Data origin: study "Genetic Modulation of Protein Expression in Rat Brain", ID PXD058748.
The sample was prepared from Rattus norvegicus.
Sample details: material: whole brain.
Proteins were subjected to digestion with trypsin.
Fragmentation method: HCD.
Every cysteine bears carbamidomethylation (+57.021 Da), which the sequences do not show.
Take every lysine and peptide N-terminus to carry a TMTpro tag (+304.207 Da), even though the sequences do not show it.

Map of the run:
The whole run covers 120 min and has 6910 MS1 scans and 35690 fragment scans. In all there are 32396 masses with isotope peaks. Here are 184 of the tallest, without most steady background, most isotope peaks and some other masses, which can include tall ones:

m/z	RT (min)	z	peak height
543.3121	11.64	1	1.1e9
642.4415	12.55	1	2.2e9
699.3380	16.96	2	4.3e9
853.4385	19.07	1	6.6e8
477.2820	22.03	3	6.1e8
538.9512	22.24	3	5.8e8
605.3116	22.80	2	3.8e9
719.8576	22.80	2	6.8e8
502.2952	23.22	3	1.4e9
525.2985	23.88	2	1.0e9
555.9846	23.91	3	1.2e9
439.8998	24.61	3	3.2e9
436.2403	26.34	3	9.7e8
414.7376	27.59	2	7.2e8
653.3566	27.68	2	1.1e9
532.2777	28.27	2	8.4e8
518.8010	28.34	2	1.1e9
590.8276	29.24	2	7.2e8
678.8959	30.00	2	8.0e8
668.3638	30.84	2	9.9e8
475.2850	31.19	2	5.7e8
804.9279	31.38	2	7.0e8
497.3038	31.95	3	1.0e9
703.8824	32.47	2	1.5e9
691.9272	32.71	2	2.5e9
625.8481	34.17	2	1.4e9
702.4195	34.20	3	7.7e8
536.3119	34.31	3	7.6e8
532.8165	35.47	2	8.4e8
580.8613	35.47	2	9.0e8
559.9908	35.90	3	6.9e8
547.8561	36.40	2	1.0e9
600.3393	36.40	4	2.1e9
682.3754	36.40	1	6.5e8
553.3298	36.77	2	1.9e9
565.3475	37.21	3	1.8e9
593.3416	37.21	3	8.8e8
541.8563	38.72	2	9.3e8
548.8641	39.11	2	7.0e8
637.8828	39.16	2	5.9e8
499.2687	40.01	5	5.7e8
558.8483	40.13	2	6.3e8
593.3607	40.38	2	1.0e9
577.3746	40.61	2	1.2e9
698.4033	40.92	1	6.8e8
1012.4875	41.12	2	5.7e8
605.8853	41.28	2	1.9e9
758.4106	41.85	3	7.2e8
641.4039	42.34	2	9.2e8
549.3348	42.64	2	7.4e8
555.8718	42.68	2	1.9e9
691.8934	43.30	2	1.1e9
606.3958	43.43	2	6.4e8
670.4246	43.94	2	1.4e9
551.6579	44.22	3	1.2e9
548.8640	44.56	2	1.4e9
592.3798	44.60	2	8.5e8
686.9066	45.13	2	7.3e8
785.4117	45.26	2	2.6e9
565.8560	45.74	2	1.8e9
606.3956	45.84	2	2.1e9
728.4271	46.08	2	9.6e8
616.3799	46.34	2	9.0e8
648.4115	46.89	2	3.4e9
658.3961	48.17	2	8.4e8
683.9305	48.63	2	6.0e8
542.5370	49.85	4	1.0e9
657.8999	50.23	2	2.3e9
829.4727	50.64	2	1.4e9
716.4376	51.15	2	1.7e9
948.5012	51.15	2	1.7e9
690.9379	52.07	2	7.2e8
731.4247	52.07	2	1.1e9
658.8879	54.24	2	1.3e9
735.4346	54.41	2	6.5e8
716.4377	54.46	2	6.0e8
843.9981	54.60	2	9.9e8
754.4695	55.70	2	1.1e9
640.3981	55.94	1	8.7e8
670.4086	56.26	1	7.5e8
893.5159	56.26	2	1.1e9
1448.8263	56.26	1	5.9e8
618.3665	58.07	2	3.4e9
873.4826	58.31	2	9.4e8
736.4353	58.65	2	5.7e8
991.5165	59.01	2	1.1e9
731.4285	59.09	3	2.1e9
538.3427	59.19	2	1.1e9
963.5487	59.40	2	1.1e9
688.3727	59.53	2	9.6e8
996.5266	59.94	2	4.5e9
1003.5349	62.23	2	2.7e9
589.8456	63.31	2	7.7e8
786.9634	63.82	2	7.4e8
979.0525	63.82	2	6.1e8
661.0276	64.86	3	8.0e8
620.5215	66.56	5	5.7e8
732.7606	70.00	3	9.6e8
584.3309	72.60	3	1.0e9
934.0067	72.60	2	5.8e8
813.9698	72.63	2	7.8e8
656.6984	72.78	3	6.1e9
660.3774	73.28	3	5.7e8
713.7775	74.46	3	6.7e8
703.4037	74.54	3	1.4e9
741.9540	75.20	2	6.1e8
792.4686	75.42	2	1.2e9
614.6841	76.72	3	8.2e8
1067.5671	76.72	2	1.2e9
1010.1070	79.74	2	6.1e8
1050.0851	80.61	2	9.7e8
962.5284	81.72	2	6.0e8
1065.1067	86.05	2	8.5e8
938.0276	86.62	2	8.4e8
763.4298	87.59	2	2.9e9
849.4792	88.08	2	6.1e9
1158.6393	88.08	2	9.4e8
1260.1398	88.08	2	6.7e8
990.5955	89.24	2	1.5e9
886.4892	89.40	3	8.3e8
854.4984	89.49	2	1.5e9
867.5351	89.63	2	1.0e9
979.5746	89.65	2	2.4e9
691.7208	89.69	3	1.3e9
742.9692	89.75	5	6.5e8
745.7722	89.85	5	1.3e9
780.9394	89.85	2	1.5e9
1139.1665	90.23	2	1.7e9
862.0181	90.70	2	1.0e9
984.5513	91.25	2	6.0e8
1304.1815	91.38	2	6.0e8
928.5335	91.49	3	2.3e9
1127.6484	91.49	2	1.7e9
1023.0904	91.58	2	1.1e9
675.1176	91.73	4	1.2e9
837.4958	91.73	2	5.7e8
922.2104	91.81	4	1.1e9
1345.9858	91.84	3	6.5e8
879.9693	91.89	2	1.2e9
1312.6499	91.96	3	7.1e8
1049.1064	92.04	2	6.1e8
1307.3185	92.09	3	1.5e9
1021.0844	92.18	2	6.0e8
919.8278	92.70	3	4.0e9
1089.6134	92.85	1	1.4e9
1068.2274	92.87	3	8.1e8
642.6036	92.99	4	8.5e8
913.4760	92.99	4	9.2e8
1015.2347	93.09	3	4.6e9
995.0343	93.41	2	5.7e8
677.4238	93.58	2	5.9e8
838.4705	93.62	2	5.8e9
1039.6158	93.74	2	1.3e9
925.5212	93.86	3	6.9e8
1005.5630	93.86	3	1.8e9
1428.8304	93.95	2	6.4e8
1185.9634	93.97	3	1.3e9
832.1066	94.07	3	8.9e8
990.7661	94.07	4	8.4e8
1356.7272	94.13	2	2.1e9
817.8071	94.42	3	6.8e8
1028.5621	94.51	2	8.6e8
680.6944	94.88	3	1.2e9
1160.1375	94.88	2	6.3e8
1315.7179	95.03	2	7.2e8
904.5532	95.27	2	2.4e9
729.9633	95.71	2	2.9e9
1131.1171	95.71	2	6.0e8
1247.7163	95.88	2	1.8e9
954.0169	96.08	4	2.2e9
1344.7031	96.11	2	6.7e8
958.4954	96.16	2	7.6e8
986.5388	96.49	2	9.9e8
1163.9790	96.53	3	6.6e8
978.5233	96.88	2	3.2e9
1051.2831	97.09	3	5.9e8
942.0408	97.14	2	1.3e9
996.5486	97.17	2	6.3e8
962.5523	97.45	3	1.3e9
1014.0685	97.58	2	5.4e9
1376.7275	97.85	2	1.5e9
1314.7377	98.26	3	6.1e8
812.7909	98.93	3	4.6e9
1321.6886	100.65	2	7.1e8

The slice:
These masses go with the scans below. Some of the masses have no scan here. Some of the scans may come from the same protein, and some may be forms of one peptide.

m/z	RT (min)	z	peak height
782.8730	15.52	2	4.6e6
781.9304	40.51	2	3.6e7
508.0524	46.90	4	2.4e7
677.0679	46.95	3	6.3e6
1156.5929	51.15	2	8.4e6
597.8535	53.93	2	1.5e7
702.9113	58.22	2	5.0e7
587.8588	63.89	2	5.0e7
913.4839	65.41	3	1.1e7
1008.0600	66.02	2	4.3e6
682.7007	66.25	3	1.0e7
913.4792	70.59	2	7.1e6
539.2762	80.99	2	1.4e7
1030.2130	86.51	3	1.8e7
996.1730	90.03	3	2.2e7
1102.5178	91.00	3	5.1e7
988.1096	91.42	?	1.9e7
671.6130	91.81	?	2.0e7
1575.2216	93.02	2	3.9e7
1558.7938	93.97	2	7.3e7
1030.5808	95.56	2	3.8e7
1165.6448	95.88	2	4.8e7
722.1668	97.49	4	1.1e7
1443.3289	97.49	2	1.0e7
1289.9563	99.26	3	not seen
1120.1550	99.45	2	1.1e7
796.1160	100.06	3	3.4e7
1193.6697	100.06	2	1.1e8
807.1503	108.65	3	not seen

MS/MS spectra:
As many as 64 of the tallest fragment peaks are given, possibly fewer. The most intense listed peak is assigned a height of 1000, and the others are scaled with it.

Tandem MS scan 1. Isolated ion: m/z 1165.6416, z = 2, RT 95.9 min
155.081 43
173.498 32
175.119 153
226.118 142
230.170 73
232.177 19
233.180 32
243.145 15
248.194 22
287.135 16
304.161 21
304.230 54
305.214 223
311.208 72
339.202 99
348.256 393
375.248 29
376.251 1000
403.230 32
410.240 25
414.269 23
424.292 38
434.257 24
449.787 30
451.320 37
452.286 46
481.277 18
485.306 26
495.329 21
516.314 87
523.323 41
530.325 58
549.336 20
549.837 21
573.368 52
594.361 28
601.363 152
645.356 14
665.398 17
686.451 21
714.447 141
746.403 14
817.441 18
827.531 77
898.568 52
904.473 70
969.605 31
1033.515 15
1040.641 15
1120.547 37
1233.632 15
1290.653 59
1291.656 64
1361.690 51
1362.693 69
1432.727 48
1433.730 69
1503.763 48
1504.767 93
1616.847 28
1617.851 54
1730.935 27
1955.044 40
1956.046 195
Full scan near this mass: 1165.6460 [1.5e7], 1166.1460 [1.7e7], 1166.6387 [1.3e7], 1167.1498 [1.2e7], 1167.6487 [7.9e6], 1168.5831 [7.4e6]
Plausible peptides:
- APGALLAAAGLSESATEIVER - very strong, 99%
From: Vacuolar protein sorting-associated protein 51 homolog (Vps51, A6HZC7)
Assignments:
155.081  int(PG)
175.119  y1+
226.118  int(PGA)
287.135  y2-NH3+
304.161  y2+
305.214  tag ion
339.202  int(PGAL)
348.256  a1+
376.251  b1+
403.230  y3+
452.286  int(PGALL)
516.314  y4+
523.323  int(PGALLA)
530.325  b3+
573.368  a4+
601.363  b4+
645.356  y5+
686.451  a5+
714.447  b5+
746.403  y6+
817.441  y7+
827.531  b6+
898.568  b7+
904.473  y8+
969.605  b8+
1033.515  y9+
1040.641  b9+
1120.547  y10+
1233.632  y11+
1290.653  y12+
1291.656  y12+ isotope
1361.690  y13+
1362.693  y13+ isotope
1432.727  y14+
1433.730  y14+ isotope
1503.763  y15+
1616.847  y16+
1617.851  y16+ isotope
1955.044  y20+

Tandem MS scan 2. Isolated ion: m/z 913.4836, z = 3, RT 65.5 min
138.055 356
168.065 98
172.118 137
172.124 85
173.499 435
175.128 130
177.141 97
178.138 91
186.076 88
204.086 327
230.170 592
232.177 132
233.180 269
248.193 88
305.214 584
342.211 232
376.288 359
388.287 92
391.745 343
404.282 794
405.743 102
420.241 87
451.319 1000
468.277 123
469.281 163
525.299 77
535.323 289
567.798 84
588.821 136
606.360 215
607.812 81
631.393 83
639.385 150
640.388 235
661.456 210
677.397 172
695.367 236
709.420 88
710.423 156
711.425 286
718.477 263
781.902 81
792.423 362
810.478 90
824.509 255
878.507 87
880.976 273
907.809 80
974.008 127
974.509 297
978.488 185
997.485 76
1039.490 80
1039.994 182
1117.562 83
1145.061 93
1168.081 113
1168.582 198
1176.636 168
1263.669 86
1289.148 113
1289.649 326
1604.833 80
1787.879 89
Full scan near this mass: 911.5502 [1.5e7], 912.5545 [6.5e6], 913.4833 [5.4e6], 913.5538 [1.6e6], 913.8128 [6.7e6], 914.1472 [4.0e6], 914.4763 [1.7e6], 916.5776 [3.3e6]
Plausible peptides:
- VMAADADRPMLSPGGSCGPIK - very strong, 99%
From: General transcription factor II-I (Gtf2i, Q5U2Y1)
Assignments:
305.214  tag ion
376.288  a1+
404.282  b1+
451.319  y1+
535.323  b2+
567.798  b8++
588.821  y9++
606.360  b3+
607.812  b9-NH3++
661.456  y3+
677.397  b4+
718.477  y4+
781.902  b12++
792.423  b5+
878.507  y5+
880.976  y14++
907.809  precursor-NH3+++
974.008  y16++
978.488  b7+
1039.490  b18++
1039.994  b18++ isotope
1117.562  b8-NH3+
1168.081  y20++
1168.582  y20++ isotope
1176.636  y9+
1263.669  y10+
1604.833  y13+

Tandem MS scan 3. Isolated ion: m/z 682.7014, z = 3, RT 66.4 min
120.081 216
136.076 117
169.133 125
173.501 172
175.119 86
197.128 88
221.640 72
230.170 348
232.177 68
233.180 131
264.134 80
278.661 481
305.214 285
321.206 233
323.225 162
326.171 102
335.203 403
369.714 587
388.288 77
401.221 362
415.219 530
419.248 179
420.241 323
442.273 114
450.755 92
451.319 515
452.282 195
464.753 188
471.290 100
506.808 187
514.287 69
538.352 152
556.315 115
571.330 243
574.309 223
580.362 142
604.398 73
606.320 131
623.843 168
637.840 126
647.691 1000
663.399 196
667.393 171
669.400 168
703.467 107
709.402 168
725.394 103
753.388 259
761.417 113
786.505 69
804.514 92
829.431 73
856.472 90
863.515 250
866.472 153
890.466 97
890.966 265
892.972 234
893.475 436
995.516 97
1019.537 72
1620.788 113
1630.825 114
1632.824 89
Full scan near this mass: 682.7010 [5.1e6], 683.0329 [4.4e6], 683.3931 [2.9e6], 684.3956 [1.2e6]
Plausible peptides:
- HNLCVVYFEEK - very strong, 99%
From: Protein O-mannosyl-transferase TMTC3 (Tmtc3, A6IG92)
Assignments:
120.081  F immonium
136.076  Y immonium
221.640  b1++
278.661  b2++
305.214  tag ion
335.203  b3++
415.219  b4++
442.273  b1+
451.319  y1+
464.753  b5++
514.287  b6++
556.315  b2+
580.362  y2+
669.400  b3+
709.402  y3+
829.431  b4+
856.472  y4+
1019.537  y5+

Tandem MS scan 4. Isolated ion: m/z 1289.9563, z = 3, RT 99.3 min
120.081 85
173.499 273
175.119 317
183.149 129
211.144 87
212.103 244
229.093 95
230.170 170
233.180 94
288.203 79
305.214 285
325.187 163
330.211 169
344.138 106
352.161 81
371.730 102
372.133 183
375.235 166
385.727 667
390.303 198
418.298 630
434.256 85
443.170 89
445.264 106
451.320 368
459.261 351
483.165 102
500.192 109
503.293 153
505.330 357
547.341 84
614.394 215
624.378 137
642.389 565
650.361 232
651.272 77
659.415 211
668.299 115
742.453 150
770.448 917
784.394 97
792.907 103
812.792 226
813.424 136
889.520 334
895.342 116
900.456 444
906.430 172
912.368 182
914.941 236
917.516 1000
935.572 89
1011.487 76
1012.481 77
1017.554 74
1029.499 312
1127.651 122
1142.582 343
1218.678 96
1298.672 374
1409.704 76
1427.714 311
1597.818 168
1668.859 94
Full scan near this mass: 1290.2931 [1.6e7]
Plausible peptides:
- ISHQFPLNNNDEDPNCAGIEGVLESYFQSLR - very strong, 99%
From: Copine-9 (Cpne9, Q5BJS7)
Assignments:
120.081  F immonium
175.119  y1+
183.149  int(PL-CO)
211.144  int(PL)
212.103  int(PN)
229.093  int(NN)
288.203  y2+
305.214  tag ion
325.187  int(PLN)
372.133  int(PNC)
375.235  y3+
385.727  b4++
390.303  a1+
418.298  b1+
443.170  int(PNCA)
459.261  b5++
500.192  int(PNCAG)
503.293  y4+
505.330  b2+
614.394  a3+
624.378  b3-H2O+
642.389  b3+
650.361  y5+
668.299  int(PLNNND)
742.453  a4+
770.448  b4+
784.394  b11-NH3++
792.907  b11++
813.424  y6+
889.520  a5+
900.456  y7+
906.430  b13-NH3++
914.941  b13++
917.516  b5+
1011.487  y8-H2O+
1012.481  y8-NH3+
1029.499  y8+
1127.651  b7+
1142.582  y9+
1298.672  y11+
1409.704  y12-H2O+
1427.714  y12+
1597.818  y14+
1668.859  y15+

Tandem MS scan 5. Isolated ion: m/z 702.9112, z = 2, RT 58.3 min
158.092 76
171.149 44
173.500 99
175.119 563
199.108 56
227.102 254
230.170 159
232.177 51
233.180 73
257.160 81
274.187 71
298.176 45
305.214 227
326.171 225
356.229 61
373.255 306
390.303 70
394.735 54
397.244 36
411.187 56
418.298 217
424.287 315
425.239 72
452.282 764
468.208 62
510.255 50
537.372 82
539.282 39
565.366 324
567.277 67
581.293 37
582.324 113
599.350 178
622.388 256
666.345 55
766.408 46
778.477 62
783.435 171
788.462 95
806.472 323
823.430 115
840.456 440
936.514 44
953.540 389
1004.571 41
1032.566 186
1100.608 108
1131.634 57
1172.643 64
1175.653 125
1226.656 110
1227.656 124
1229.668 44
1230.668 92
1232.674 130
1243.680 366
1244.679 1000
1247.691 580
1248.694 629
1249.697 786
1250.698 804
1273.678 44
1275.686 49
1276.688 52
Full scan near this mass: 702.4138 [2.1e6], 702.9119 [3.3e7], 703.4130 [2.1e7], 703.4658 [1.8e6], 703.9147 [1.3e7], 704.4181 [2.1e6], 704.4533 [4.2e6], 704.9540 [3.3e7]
Plausible peptides:
- FIGPSPEVVR - very strong, 99%
From: Pyruvate carboxylase, mitochondrial (Pc, P52873)
Assignments:
158.092  y1-NH3+
175.119  y1+
199.108  int(PE-CO)
227.102  int(PE)
257.160  y2-NH3+
274.187  y2+
305.214  tag ion
326.171  int(PEV)
356.229  y3-NH3+
373.255  y3+
411.187  int(PSPE)
424.287  a1+
425.239  int(PEVV)
452.282  b1+
510.255  int(PSPEV)
537.372  a2+
565.366  b2+
582.324  y5-NH3+
599.350  y5+
622.388  b3+
766.408  y7-NH3+
778.477  a5+
783.435  y7+
788.462  b5-H2O+
806.472  b5+
823.430  y8-NH3+
840.456  y8+
936.514  y9-NH3+
953.540  y9+
1004.571  a7+
1032.566  b7+
1131.634  b8+

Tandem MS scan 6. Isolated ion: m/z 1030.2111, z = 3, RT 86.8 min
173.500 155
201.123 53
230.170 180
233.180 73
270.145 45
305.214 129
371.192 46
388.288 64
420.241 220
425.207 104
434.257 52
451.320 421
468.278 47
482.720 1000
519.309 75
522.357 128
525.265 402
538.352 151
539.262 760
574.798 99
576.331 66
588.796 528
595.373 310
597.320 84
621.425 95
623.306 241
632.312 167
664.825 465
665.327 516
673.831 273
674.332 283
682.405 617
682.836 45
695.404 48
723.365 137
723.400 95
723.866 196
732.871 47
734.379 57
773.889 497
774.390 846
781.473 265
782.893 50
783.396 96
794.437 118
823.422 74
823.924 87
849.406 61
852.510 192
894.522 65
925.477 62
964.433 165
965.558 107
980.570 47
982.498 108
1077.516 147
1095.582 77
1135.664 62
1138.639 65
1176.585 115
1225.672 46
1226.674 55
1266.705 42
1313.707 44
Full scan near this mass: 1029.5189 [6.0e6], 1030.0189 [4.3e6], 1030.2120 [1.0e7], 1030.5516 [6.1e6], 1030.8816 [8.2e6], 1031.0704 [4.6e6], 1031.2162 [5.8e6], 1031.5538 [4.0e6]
Plausible peptides:
- YEHDDIVSTVTVLSSGTQAVSGSK - very strong, 99%
From: Methylosome protein WDR77 (Wdr77, Q4QR85)
Assignments:
201.123  int(TV)
305.214  tag ion
425.207  b4++
451.320  y1+
468.278  b1+
482.720  b5++
538.352  y2+
539.262  b6++
588.796  b7++
595.373  y3+
597.320  b2+
623.306  b8-H2O++
632.312  b8++
673.831  b9-H2O++
674.332  b9-H2O++ isotope
682.405  y4+
682.836  b9++
723.365  b10-H2O++
723.866  b10-H2O++ isotope
734.379  b3+
773.889  b11-H2O++
774.390  b11-H2O++ isotope
781.473  y5+
782.893  b11++
823.422  b12-H2O++
823.924  b12-H2O++ isotope
849.406  b4+
852.510  y6+
964.433  b5+
980.570  y7+
1077.516  b6+
1138.639  y9+
1176.585  b7+
1225.672  y10+
1226.674  y10+ isotope

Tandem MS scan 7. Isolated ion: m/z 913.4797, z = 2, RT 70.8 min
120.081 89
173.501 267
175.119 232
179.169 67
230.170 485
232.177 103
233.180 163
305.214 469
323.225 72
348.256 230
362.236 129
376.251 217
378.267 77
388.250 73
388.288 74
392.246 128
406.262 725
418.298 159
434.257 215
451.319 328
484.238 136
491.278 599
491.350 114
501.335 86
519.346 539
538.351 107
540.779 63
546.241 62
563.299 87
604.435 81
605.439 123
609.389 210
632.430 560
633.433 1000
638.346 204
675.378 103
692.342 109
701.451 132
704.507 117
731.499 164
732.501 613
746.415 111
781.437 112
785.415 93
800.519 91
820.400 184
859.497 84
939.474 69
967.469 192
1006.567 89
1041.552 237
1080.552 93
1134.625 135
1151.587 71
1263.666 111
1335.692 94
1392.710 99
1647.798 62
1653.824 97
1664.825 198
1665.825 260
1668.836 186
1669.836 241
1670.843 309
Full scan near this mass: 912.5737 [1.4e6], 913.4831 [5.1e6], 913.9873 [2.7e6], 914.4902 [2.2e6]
Plausible peptides:
- EEEQFLAASLQTR - very strong, 99%
From: Rabenosyn, RAB effector (Rbsn, D3ZL11)
Assignments:
120.081  F immonium
175.119  y1+
305.214  tag ion
406.262  a1+
434.257  b1+
563.299  b2+
675.378  y6+
692.342  b3+
746.415  y7+
820.400  b4+
859.497  y8+
939.474  a5+
967.469  b5+
1006.567  y9+
1080.552  b6+
1134.625  y10+
1151.587  b7+
1263.666  y11+
1392.710  y12+

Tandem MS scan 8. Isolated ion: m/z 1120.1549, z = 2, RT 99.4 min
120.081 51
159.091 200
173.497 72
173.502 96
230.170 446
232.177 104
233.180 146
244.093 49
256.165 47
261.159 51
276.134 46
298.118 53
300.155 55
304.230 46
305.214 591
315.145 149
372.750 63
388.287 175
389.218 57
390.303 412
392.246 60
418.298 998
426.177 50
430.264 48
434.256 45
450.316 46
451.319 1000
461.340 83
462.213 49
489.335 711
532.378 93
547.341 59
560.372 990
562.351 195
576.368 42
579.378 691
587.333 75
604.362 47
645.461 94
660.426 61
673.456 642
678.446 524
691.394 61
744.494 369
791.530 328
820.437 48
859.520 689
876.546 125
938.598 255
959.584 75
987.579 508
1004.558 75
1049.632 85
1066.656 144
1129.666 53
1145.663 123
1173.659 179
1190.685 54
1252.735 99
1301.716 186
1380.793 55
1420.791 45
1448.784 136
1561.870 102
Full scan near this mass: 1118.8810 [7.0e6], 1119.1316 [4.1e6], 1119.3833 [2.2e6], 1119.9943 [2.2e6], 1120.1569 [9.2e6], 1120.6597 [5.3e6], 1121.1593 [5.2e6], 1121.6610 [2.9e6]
Plausible peptides:
- LAALADQWQFLVQK - very strong, 99%
From: Spectrin alpha chain, non-erythrocytic 1 (Sptan1, P16086)
Assignments:
120.081  F immonium
159.091  W immonium
244.093  int(DQ)
256.165  int(AAL)
261.159  int(FL)
276.134  int(QF)
300.155  int(LAD)
305.214  tag ion
315.145  int(QW)
389.218  int(QFL)
390.303  a1+
418.298  b1+
451.319  y1+
461.340  a2+
462.213  int(WQF)
489.335  b2+
532.378  a3+
560.372  b3+
562.351  y2-NH3+
579.378  y2+
645.461  a4+
673.456  b4+
678.446  y3+
744.494  b5+
791.530  y4+
859.520  b6+
938.598  y5+
959.584  a7+
987.579  b7+
1049.632  y6-NH3+
1066.656  y6+
1145.663  a8+
1173.659  b8+
1252.735  y7+
1301.716  b9+
1380.793  y8+
1420.791  a10+
1448.784  b10+
1561.870  b11+

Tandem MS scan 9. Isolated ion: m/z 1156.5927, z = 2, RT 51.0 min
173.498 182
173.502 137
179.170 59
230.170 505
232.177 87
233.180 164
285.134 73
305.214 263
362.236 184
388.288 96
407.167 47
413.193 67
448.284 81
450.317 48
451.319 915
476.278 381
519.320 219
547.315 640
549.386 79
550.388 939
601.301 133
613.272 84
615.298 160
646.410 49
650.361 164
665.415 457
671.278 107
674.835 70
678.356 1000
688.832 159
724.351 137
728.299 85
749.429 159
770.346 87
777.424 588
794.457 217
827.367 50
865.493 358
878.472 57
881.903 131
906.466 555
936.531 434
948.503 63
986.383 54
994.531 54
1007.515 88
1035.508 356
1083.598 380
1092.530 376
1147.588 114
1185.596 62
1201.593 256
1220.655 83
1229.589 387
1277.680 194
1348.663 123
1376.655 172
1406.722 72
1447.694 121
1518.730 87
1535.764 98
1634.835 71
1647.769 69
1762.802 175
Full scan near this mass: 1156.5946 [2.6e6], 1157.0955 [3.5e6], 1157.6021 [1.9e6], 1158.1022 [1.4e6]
Plausible peptides:
- GNAMVEEGHFAAEDVK - very strong, 99%
From: Spectrin alpha chain, non-erythrocytic 1 (Sptan1, P16086)
Assignments:
285.134  int(HF)
305.214  tag ion
362.236  b1+
413.193  int(GHFA)
448.284  a2+
451.319  y1+
476.278  b2+
519.320  a3+
547.315  b3+
550.388  y2+
615.298  b9++
650.361  a4+
665.415  y3+
678.356  b4+
688.832  b10++
724.351  b11++
749.429  a5+
777.424  b5+
794.457  y4+
865.493  y5+
878.472  a6+
881.903  b14++
906.466  b6+
936.531  y6+
1007.515  a7+
1035.508  b7+
1083.598  y7+
1092.530  b8+
1147.588  precursor-H2O++
1201.593  a9+
1220.655  y8+
1229.589  b9+
1277.680  y9+
1348.663  a10+
1376.655  b10+
1406.722  y10+
1447.694  b11+
1518.730  b12+
1535.764  y11+
1634.835  y12+
1647.769  b13+
1762.802  b14+

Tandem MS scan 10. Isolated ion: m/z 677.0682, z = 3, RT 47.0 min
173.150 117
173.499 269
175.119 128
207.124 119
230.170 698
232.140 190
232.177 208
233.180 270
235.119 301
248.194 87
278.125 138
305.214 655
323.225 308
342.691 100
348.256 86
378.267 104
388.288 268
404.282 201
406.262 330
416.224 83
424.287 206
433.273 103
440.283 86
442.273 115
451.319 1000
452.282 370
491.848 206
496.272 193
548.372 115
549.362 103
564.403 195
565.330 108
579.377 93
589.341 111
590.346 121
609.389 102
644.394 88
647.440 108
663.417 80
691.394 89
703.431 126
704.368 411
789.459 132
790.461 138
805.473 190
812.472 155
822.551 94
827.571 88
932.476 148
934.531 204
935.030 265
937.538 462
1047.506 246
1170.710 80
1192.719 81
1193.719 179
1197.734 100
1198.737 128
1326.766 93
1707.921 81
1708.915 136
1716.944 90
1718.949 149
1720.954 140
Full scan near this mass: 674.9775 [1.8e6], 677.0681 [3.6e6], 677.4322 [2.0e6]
Plausible peptides:
- FHDIDDVKK - very strong, 99%
From: inorganic diphosphatase (Ppa2, D4A830)
Assignments:
305.214  tag ion
424.287  a1+
451.319  y1+
452.282  b1+
491.848  y3++
549.362  y4++
589.341  b2+
663.417  y6++
704.368  b3+
789.459  y8++
932.476  b5+
1047.506  b6+

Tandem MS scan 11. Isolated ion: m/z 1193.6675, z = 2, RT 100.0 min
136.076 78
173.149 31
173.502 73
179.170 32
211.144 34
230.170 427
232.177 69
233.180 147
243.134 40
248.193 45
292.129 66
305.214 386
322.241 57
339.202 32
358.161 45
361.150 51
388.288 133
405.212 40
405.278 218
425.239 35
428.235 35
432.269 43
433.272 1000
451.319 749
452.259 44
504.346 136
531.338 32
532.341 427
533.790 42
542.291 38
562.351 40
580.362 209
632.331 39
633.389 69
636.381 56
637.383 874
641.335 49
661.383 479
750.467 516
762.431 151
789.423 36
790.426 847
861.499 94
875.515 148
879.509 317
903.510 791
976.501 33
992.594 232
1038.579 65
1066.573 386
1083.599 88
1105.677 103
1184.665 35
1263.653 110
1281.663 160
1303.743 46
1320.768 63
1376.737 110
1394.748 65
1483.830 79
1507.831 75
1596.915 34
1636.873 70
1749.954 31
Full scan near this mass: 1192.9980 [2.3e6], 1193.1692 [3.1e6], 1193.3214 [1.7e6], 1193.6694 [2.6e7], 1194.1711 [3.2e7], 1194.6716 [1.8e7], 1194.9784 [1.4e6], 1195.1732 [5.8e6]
Plausible peptides:
- QVEELYQSLLELGEK - very strong, 99%
From: Spectrin alpha chain, non-erythrocytic 1 (Sptan1, P16086)
Assignments:
136.076  Y immonium
243.134  int(EL)
292.129  int(YQ)
305.214  tag ion
358.161  int(VEE)
405.212  int(LYQ)
405.278  a1+
433.272  b1+
451.319  y1+
504.346  a2+
532.341  b2+
562.351  y2-H2O+
580.362  y2+
633.389  a3+
637.383  y3+
661.383  b3+
750.467  y4+
762.431  a4+
790.426  b4+
861.499  y5-H2O+
875.515  a5+
879.509  y5+
903.510  b5+
992.594  y6+
1038.579  a6+
1066.573  b6+
1105.677  y7+
1184.665  precursor-H2O++
1263.653  b8-H2O+
1281.663  b8+
1303.743  y9-NH3+
1320.768  y9+
1376.737  b9-H2O+
1394.748  b9+
1483.830  y10+
1507.831  b10+
1596.915  y11+
1636.873  b11+
1749.954  b12+

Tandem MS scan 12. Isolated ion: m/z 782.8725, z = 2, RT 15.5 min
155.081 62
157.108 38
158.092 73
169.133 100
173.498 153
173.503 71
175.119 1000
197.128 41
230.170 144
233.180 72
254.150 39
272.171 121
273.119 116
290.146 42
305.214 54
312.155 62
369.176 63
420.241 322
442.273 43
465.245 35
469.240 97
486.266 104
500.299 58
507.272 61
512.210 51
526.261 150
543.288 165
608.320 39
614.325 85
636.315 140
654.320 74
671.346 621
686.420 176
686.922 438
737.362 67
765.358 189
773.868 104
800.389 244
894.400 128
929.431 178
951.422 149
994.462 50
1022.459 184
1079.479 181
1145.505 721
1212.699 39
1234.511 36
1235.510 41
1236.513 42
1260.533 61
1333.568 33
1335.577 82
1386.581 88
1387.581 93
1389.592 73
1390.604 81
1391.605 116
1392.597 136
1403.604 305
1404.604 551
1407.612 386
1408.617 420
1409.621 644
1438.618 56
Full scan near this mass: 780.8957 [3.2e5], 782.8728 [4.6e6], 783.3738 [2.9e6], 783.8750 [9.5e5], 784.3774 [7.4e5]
Plausible peptides:
- DSEEEGAGPVDR - very strong, 99%
From: RING-type E3 ubiquitin transferase (Pja1, A0A8I6AEG5)
Assignments:
155.081  int(GP)
157.108  y1-H2O+
158.092  y1-NH3+
169.133  int(PV-CO)
175.119  y1+
197.128  int(PV)
254.150  int(GPV)
273.119  y2-NH3+
290.146  y2+
305.214  tag ion
312.155  int(PVD)
369.176  int(GPVD)
420.241  b1+
469.240  y4-NH3+
486.266  y4+
507.272  b2+
526.261  y5-NH3+
543.288  y5+
608.320  a3+
614.325  y6+
636.315  b3+
654.320  y7-NH3+
671.346  y7+
737.362  a4+
765.358  b4+
773.868  precursor-H2O++
800.389  y8+
894.400  b5+
929.431  y9+
951.422  b6+
994.462  a7+
1022.459  b7+
1079.479  b8+
1145.505  y11+

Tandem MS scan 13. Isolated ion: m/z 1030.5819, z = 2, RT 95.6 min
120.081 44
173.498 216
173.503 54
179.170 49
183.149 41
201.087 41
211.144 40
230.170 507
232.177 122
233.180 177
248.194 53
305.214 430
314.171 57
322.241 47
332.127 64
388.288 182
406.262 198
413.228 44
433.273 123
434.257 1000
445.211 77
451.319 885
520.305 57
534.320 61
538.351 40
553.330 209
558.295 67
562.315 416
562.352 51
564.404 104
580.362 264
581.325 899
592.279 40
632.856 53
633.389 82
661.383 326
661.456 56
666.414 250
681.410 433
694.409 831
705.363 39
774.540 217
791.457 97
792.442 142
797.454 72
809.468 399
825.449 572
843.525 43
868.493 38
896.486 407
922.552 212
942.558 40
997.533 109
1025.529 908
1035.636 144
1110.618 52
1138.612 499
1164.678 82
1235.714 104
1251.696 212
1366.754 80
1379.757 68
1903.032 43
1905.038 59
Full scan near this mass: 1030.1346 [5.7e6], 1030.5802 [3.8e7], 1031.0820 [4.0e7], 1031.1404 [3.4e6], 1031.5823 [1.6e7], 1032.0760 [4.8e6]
Plausible peptides:
- EFIMAELLQTEK - weak, 50%
- EFIMAELIQTEK - weak, 50%
From: Kalirin (Kalrn, P97924) (or a close relative)
Assignments under the best match:
120.081  F immonium
201.087  int(AE)
305.214  tag ion
314.171  int(AEL)
332.127  int(MAE)
406.262  a1+
434.257  b1+
445.211  int(IMAE)
451.319  y1+
553.330  a2+
562.352  y2-H2O+
580.362  y2+
581.325  b2+
666.414  a3+
681.410  y3+
694.409  b3+
791.457  y4-H2O+
792.442  y4-NH3+
797.454  a4+
809.468  y4+
825.449  b4+
868.493  a5+
896.486  b5+
922.552  y5+
997.533  a6+
1025.529  b6+
1035.636  y6+
1110.618  a7+
1138.612  b7+
1164.678  y7+
1235.714  y8+
1251.696  b8+
1366.754  y9+
1379.757  b9+

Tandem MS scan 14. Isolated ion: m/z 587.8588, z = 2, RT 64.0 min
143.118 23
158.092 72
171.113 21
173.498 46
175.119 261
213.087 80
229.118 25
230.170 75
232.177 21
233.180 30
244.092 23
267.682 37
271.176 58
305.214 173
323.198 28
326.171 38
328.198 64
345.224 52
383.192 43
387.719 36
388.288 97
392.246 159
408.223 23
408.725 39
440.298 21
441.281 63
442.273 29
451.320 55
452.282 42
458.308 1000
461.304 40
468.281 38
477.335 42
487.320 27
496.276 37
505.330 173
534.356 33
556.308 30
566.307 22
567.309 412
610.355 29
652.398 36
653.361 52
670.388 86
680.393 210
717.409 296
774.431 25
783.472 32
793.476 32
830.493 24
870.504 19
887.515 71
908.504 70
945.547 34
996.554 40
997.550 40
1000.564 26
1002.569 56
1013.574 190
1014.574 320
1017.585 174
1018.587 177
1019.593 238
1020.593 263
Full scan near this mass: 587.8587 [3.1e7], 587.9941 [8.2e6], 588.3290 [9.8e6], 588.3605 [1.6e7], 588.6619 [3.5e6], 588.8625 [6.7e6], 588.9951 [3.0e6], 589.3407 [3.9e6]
Plausible peptides:
- SLPDLGLR - very strong, 99%
From: Pyruvate carboxylase, mitochondrial (Pc, P52873)
Assignments:
143.118  int(LG-CO)
158.092  y1-NH3+
171.113  int(LG)
175.119  y1+
213.087  int(PD)
229.118  int(DL)
271.176  y2-NH3+
305.214  tag ion
326.171  int(LPD)
328.198  y3-NH3+
345.224  y3+
383.192  int(PDLG)
392.246  b1+
440.298  y4-H2O+
441.281  y4-NH3+
458.308  y4+
477.335  a2+
487.320  b2-H2O+
496.276  int(PDLGL)
505.330  b2+
556.308  y5-NH3+
653.361  y6-NH3+
670.388  y6+
717.409  b4+
783.472  y7+
830.493  b5+
887.515  b6+

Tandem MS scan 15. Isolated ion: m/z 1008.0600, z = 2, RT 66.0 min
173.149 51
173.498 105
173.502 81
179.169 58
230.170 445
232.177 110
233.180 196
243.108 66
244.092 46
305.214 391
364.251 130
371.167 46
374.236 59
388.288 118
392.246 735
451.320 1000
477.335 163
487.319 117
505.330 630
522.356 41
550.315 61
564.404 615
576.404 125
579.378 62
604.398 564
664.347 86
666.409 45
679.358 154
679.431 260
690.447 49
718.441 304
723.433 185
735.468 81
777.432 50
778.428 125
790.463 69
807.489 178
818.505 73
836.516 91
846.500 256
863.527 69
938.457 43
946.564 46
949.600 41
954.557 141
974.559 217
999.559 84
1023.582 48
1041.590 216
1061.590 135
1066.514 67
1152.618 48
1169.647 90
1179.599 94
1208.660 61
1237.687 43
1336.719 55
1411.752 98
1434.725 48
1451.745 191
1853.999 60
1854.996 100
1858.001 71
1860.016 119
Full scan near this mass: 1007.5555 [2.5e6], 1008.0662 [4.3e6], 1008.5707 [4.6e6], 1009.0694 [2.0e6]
Plausible peptides:
- SSAEVCQLLGSQK - very strong, 99%
From: Heart development protein with EGF-like domains 1 (Heg1, A0A8I6ATG9)
Assignments:
305.214  tag ion
364.251  a1+
392.246  b1+
451.320  y1+
550.315  b3+
579.378  y2+
666.409  y3+
679.358  b4+
723.433  y4+
778.428  b5+
818.505  y5-H2O+
836.516  y5+
938.457  b6+
949.600  y6+
1066.514  b7+
1179.599  b8+
1237.687  y8+

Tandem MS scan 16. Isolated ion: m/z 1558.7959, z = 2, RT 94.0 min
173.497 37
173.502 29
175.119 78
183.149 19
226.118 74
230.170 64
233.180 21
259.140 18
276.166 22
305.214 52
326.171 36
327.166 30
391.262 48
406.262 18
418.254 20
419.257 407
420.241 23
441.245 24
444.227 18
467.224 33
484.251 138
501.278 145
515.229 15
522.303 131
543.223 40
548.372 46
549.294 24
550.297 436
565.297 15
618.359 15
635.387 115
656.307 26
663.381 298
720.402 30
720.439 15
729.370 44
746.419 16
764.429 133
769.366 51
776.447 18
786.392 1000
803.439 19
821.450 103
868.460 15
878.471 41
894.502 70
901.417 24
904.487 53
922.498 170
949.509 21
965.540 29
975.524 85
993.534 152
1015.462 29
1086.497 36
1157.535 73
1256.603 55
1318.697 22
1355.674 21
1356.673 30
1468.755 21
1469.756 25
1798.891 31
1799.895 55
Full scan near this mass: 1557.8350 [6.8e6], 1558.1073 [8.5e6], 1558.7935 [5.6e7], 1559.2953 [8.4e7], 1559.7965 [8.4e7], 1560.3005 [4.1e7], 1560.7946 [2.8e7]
Plausible peptides:
- NMITGTAPLDGCILVVAANDGPMPQTR - very strong, 99%
From: Elongation factor Tu, mitochondrial (Tufm, P85834)
Assignments:
175.119  y1+
226.118  int(PQ)
259.140  y2-NH3+
276.166  y2+
305.214  tag ion
326.171  int(PLD)
327.166  int(PQT)
391.262  a1+
419.257  b1+
444.227  int(GCIL)
484.251  y4-NH3+
501.278  y4+
522.303  a2+
543.223  int(PLDGC)
550.297  b2+
635.387  a3+
656.307  int(PLDGCI)
663.381  b3+
729.370  y6+
746.419  b4-H2O+
764.429  b4+
769.366  y7-NH3+
786.392  y7+
803.439  b5-H2O+
821.450  b5+
894.502  a6+
901.417  y8+
904.487  b6-H2O+
922.498  b6+
965.540  a7+
975.524  b7-H2O+
993.534  b7+
1015.462  y9+
1086.497  y10+
1157.535  y11+
1256.603  y12+
1318.697  b10+
1355.674  y13+
1356.673  y13+ isotope
1468.755  y14+
1469.756  y14+ isotope
1798.891  y17+
1799.895  y17+ isotope

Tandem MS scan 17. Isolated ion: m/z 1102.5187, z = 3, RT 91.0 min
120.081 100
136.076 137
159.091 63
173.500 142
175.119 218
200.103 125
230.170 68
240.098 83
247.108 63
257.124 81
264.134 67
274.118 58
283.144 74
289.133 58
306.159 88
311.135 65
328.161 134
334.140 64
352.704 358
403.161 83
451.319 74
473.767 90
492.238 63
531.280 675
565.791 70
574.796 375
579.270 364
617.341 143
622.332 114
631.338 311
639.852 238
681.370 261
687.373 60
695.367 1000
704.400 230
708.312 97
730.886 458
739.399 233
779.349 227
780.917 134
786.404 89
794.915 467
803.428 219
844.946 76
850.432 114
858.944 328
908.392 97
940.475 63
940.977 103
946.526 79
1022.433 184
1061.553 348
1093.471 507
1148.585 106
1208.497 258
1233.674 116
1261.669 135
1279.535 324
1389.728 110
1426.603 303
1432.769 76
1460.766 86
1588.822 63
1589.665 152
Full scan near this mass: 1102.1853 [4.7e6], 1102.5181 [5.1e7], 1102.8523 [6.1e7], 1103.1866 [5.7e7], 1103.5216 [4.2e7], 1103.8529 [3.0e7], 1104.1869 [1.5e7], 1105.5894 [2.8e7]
Plausible peptides:
- RQDLEDSLQAQQYFADANEAESWMR - very strong, 99%
From: Spectrin alpha chain, non-erythrocytic 1 (Sptan1, P16086)
Assignments:
120.081  F immonium
136.076  Y immonium
159.091  W immonium
175.119  y1+
200.103  int(QA)
257.124  int(QQ)
274.118  int(SW)
289.133  y2-NH3+
306.159  y2+
328.161  int(QAQ)
334.140  int(FAD)
352.704  b3++
403.161  int(ESW)
473.767  b5++
492.238  y3+
531.280  b6++
565.791  b7-H2O++
574.796  b7++
579.270  y4+
622.332  b8-H2O++
631.338  b8++
687.373  b3-NH3+
695.367  b9++
704.400  b3+
708.312  y5+
730.886  b10++
779.349  y6+
786.404  b11-NH3++
794.915  b11++
850.432  b12-NH3++
858.944  b12++
908.392  y7+
940.475  b13++
940.977  b13++ isotope
946.526  b5+
1022.433  y8+
1061.553  b6+
1093.471  y9+
1148.585  b7+
1208.497  y10+
1233.674  a8+
1261.669  b8+
1279.535  y11+
1389.728  b9+
1426.603  y12+
1432.769  a10+
1460.766  b10+
1588.822  b11+
1589.665  y13+

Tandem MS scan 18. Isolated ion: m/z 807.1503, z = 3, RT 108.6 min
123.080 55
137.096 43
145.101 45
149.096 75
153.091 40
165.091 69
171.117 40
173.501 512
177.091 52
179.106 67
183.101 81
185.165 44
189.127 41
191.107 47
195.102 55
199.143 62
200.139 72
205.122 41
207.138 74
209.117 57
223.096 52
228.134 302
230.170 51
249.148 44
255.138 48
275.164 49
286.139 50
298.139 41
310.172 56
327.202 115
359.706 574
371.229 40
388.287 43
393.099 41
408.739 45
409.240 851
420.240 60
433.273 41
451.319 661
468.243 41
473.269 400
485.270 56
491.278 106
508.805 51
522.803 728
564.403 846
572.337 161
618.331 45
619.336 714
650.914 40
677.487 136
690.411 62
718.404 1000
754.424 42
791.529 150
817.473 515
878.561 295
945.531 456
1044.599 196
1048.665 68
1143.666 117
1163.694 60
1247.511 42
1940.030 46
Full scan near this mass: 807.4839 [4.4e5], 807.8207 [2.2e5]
Plausible peptides:
- DAQVVQVVLDGLSNILK - very strong, 99%
From: Karyopherin subunit alpha 4 (Kpna4, F7FQB8)
Assignments:
199.143  int(VV)
200.139  int(QV-CO)
228.134  int(QV)
286.139  int(LDG)
327.202  int(QVV)
420.240  b1+
451.319  y1+
473.269  b2-H2O+
491.278  b2+
564.403  y2+
619.336  b3+
677.487  y3+
690.411  a4+
718.404  b4+
791.529  y4+
817.473  b5+
878.561  y5+
945.531  b6+
1044.599  b7+
1048.665  y7+
1143.666  b8+
1163.694  y8+

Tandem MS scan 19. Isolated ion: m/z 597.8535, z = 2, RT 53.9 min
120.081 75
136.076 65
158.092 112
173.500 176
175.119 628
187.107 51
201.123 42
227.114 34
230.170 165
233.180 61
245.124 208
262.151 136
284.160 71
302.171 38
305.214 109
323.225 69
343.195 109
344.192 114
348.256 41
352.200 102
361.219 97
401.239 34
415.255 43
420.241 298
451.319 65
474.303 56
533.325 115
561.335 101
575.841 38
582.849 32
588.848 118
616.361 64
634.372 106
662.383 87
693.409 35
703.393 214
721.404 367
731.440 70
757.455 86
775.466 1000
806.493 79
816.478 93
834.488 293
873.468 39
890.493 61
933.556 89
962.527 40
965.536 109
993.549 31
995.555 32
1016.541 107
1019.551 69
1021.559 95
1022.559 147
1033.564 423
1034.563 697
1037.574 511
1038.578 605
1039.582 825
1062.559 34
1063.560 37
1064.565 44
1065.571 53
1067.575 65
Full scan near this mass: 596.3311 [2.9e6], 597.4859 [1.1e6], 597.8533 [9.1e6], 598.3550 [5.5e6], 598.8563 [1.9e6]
Plausible peptides:
- DLTSLVSR - very strong, 99%
From: non-specific serine/threonine protein kinase (Lmtk3, F1LSB5)
Assignments:
158.092  y1-NH3+
175.119  y1+
187.107  int(VS)
201.123  int(SL)
245.124  y2-NH3+
262.151  y2+
284.160  int(LTS-H2O)
302.171  int(LTS)
305.214  tag ion
344.192  y3-NH3+
361.219  y3+
401.239  int(TSLV)
415.255  int(LTSL)
420.241  b1+
474.303  y4+
533.325  b2+
561.335  y5+
588.848  precursor-H2O++
616.361  b3-H2O+
634.372  b3+
662.383  y6+
693.409  a4+
703.393  b4-H2O+
721.404  b4+
757.455  y7-H2O+
775.466  y7+
806.493  a5+
816.478  b5-H2O+
834.488  b5+
933.556  b6+

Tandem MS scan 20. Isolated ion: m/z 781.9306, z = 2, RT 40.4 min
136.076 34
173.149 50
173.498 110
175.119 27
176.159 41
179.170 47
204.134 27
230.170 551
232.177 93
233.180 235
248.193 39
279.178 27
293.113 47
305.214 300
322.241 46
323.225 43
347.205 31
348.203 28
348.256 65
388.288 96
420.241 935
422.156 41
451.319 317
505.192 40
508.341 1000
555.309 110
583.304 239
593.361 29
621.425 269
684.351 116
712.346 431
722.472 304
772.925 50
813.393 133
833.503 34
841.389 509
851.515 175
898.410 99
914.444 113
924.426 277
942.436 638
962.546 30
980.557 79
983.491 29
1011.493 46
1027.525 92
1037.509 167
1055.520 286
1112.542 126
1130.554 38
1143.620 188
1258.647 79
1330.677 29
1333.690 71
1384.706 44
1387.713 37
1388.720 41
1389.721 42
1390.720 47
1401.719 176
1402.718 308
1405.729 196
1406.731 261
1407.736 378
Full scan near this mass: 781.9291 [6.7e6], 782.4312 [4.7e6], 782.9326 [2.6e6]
Plausible peptides:
- DYEETIGK - very strong, 99%
From: Alpha-aminoadipic semialdehyde dehydrogenase (Aldh7a1, Q64057)
Assignments:
136.076  Y immonium
293.113  int(YE)
305.214  tag ion
420.241  b1+
422.156  int(YEE)
451.319  y1+
508.341  y2+
555.309  a2+
583.304  b2+
621.425  y3+
684.351  a3+
712.346  b3+
722.472  y4+
772.925  precursor-H2O++
813.393  a4+
833.503  y5-H2O+
841.389  b4+
851.515  y5+
914.444  a5+
924.426  b5-H2O+
942.436  b5+
962.546  y6-H2O+
980.557  y6+
1027.525  a6+
1037.509  b6-H2O+
1055.520  b6+
1112.542  b7+
1143.620  y7+

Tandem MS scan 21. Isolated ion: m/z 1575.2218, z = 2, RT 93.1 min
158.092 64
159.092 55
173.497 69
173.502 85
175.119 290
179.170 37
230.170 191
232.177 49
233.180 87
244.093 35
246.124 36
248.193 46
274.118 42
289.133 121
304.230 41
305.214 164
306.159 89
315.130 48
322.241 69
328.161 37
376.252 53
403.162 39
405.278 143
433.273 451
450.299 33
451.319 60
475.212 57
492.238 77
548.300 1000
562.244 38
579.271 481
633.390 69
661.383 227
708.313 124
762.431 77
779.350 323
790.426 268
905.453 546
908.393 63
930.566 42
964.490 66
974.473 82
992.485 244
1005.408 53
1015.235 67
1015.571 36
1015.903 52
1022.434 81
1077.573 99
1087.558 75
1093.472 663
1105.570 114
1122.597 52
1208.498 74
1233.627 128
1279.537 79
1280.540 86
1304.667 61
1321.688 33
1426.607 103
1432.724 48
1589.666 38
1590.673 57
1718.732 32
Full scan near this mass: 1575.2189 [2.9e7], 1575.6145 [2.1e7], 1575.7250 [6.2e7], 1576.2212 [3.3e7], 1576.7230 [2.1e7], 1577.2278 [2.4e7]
Against scan 17, this peptide measures about 156.11 Da lighter. Shared peaks include that scan's y6+, y7+, y8+, y9+, y10+, y11+, y12+ and y13+. Shifted by that mass: that scan's b3+ to 548.300 (b2+ here), b5+ to 790.426 (b4+ here), b6+ to 905.453 (b5+ here), b7+ to 992.485 (b6+ here), b8+ to 1105.570 (b7+ here).
Plausible peptides:
- QDLEDSLQAQQYFADANEAESWMR - very strong, 99%
From: Spectrin alpha chain, non-erythrocytic 1 (Sptan1, P16086)
Assignments:
158.092  y1-NH3+
159.092  W immonium
175.119  y1+
244.093  int(NE)
246.124  int(SW-CO)
274.118  int(SW)
289.133  y2-NH3+
305.214  tag ion
306.159  y2+
315.130  int(ANE)
328.161  int(QAQ)
403.162  int(ESW)
405.278  a1+
433.273  b1+
475.212  y3-NH3+
492.238  y3+
548.300  b2+
562.244  y4-NH3+
579.271  y4+
633.390  a3+
661.383  b3+
708.313  y5+
762.431  a4+
779.350  y6+
790.426  b4+
905.453  b5+
908.393  y7+
964.490  a6+
974.473  b6-H2O+
992.485  b6+
1005.408  y8-NH3+
1022.434  y8+
1077.573  a7+
1087.558  b7-H2O+
1093.472  y9+
1105.570  b7+
1208.498  y10+
1233.627  b8+
1279.537  y11+
1280.540  y11+ isotope
1304.667  b9+
1426.607  y12+
1432.724  b10+
1589.666  y13+
1590.673  y13+ isotope

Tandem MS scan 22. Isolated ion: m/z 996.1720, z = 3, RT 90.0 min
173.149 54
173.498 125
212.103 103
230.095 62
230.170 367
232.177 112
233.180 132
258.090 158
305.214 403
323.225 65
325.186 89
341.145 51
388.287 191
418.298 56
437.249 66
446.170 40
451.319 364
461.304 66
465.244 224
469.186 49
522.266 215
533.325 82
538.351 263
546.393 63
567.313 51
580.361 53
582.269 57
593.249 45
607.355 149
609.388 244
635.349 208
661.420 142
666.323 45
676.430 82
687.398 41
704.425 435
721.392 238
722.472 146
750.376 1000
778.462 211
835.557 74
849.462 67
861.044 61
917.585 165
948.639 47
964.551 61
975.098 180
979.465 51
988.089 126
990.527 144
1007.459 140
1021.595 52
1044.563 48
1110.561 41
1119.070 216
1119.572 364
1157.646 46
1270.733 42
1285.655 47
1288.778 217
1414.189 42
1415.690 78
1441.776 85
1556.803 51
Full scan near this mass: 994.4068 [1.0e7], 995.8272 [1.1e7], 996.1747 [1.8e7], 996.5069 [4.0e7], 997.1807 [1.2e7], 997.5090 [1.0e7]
Plausible peptides:
- CGIDPCPNLVDCFISRPTEK - very strong, 99%
From: Gap junction protein (Gjb6, A6KHB2)
Assignments:
305.214  tag ion
325.186  int(PNL)
437.249  a1+
451.319  y1+
465.244  b1+
469.186  int(PCPN)
522.266  b2+
580.361  y2+
582.269  int(PCPNL)
607.355  a3+
635.349  b3+
721.392  y9++
750.376  b4+
778.462  y4+
979.465  a6+
990.527  y14++
1007.459  b6+
1021.595  y6+
1110.561  y16-NH3++
1119.070  y16++
1119.572  y16++ isotope
1441.776  y9+
1556.803  y10+

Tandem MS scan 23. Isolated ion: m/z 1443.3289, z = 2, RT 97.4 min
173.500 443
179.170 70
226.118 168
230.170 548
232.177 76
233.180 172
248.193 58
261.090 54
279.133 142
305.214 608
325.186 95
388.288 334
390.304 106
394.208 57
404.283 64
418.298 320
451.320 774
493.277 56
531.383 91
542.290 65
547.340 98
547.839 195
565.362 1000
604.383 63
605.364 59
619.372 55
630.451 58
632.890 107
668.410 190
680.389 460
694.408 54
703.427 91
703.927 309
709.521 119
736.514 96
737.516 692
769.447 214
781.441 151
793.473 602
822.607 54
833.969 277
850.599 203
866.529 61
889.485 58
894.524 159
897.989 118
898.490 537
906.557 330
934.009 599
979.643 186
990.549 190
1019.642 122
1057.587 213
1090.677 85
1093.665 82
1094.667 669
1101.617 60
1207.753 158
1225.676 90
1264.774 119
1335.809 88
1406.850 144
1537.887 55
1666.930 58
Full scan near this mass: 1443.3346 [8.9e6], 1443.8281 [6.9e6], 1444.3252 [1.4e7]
Plausible peptides:
- KIEDLGAAMEEALILDNK - very strong, 99%
From: Spectrin alpha chain, non-erythrocytic 1 (Sptan1, P16086)
Assignments:
261.090  int(ME)
305.214  tag ion
451.320  y1+
565.362  y2+
680.389  y3+
709.521  a1+
737.516  b1+
769.447  b9++
793.473  y4+
822.607  a2+
833.969  b10++
850.599  b2+
889.485  b11-H2O++
898.490  b11++
906.557  y5+
934.009  b12++
979.643  b3+
990.549  b13++
1019.642  y6+
1090.677  y7+
1094.667  b4+
1207.753  b5+
1264.774  b6+
1335.809  b7+
1406.850  b8+
1537.887  b9+
1666.930  b10+

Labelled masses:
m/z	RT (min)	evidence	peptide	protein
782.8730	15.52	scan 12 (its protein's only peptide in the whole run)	DSEEEGAGPVDR	Pja1 (rests on one peptide)
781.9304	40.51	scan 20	DYEETIGK	Aldh7a1
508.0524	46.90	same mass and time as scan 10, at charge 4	FHDIDDVKK	Ppa2
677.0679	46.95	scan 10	FHDIDDVKK	Ppa2
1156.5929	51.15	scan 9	GNAMVEEGHFAAEDVK	Sptan1
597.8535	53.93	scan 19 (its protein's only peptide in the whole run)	DLTSLVSR	Lmtk3 (rests on one peptide)
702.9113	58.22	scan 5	FIGPSPEVVR	Pc
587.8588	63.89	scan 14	SLPDLGLR	Pc
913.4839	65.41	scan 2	VMAADADRPMLSPGGSCGPIK	Gtf2i
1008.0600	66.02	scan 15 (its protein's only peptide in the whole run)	SSAEVCQLLGSQK	Heg1 (rests on one peptide)
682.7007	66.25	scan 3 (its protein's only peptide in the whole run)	HNLCVVYFEEK	Tmtc3 (rests on one peptide)
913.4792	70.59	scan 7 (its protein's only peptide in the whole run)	EEEQFLAASLQTR	Rbsn (rests on one peptide)
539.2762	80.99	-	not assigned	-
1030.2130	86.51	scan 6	YEHDDIVSTVTVLSSGTQAVSGSK	Wdr77
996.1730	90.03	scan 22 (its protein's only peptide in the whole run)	CGIDPCPNLVDCFISRPTEK	Gjb6 (rests on one peptide)
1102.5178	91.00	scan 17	RQDLEDSLQAQQYFADANEAESWMR	Sptan1
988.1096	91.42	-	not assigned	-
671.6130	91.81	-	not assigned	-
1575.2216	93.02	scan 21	QDLEDSLQAQQYFADANEAESWMR	Sptan1
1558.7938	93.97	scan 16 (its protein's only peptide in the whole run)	NMITGTAPLDGCILVVAANDGPMPQTR	Tufm (rests on one peptide)
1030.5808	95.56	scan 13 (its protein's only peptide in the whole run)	EFIMAELLQTEK (I or L uncertain)	Kalrn (or a close relative) (rests on one peptide)
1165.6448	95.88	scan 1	APGALLAAAGLSESATEIVER	Vps51
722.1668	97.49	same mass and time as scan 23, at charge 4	KIEDLGAAMEEALILDNK	Sptan1
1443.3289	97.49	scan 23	KIEDLGAAMEEALILDNK	Sptan1
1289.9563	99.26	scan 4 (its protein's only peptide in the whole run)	ISHQFPLNNNDEDPNCAGIEGVLESYFQSLR	Cpne9 (rests on one peptide)
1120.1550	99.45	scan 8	LAALADQWQFLVQK	Sptan1
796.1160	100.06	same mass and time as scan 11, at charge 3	QVEELYQSLLELGEK	Sptan1
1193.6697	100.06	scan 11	QVEELYQSLLELGEK	Sptan1
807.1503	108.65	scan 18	DAQVVQVVLDGLSNILK	Kpna4

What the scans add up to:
- Scans 5 and 14: 2 peptides of Pyruvate carboxylase, mitochondrial (Pc, P52873). These scans cover residues 138-147 and 356-363 of its 1178 residues.
- Scans 8, 9, 11, 17, 21 and 23: 6 peptides of Spectrin alpha chain, non-erythrocytic 1 (Sptan1, P16086). These scans cover residues 847-862, 883-907, 1068-1082, 1633-1646 and 2264-2281 of its 2472 residues.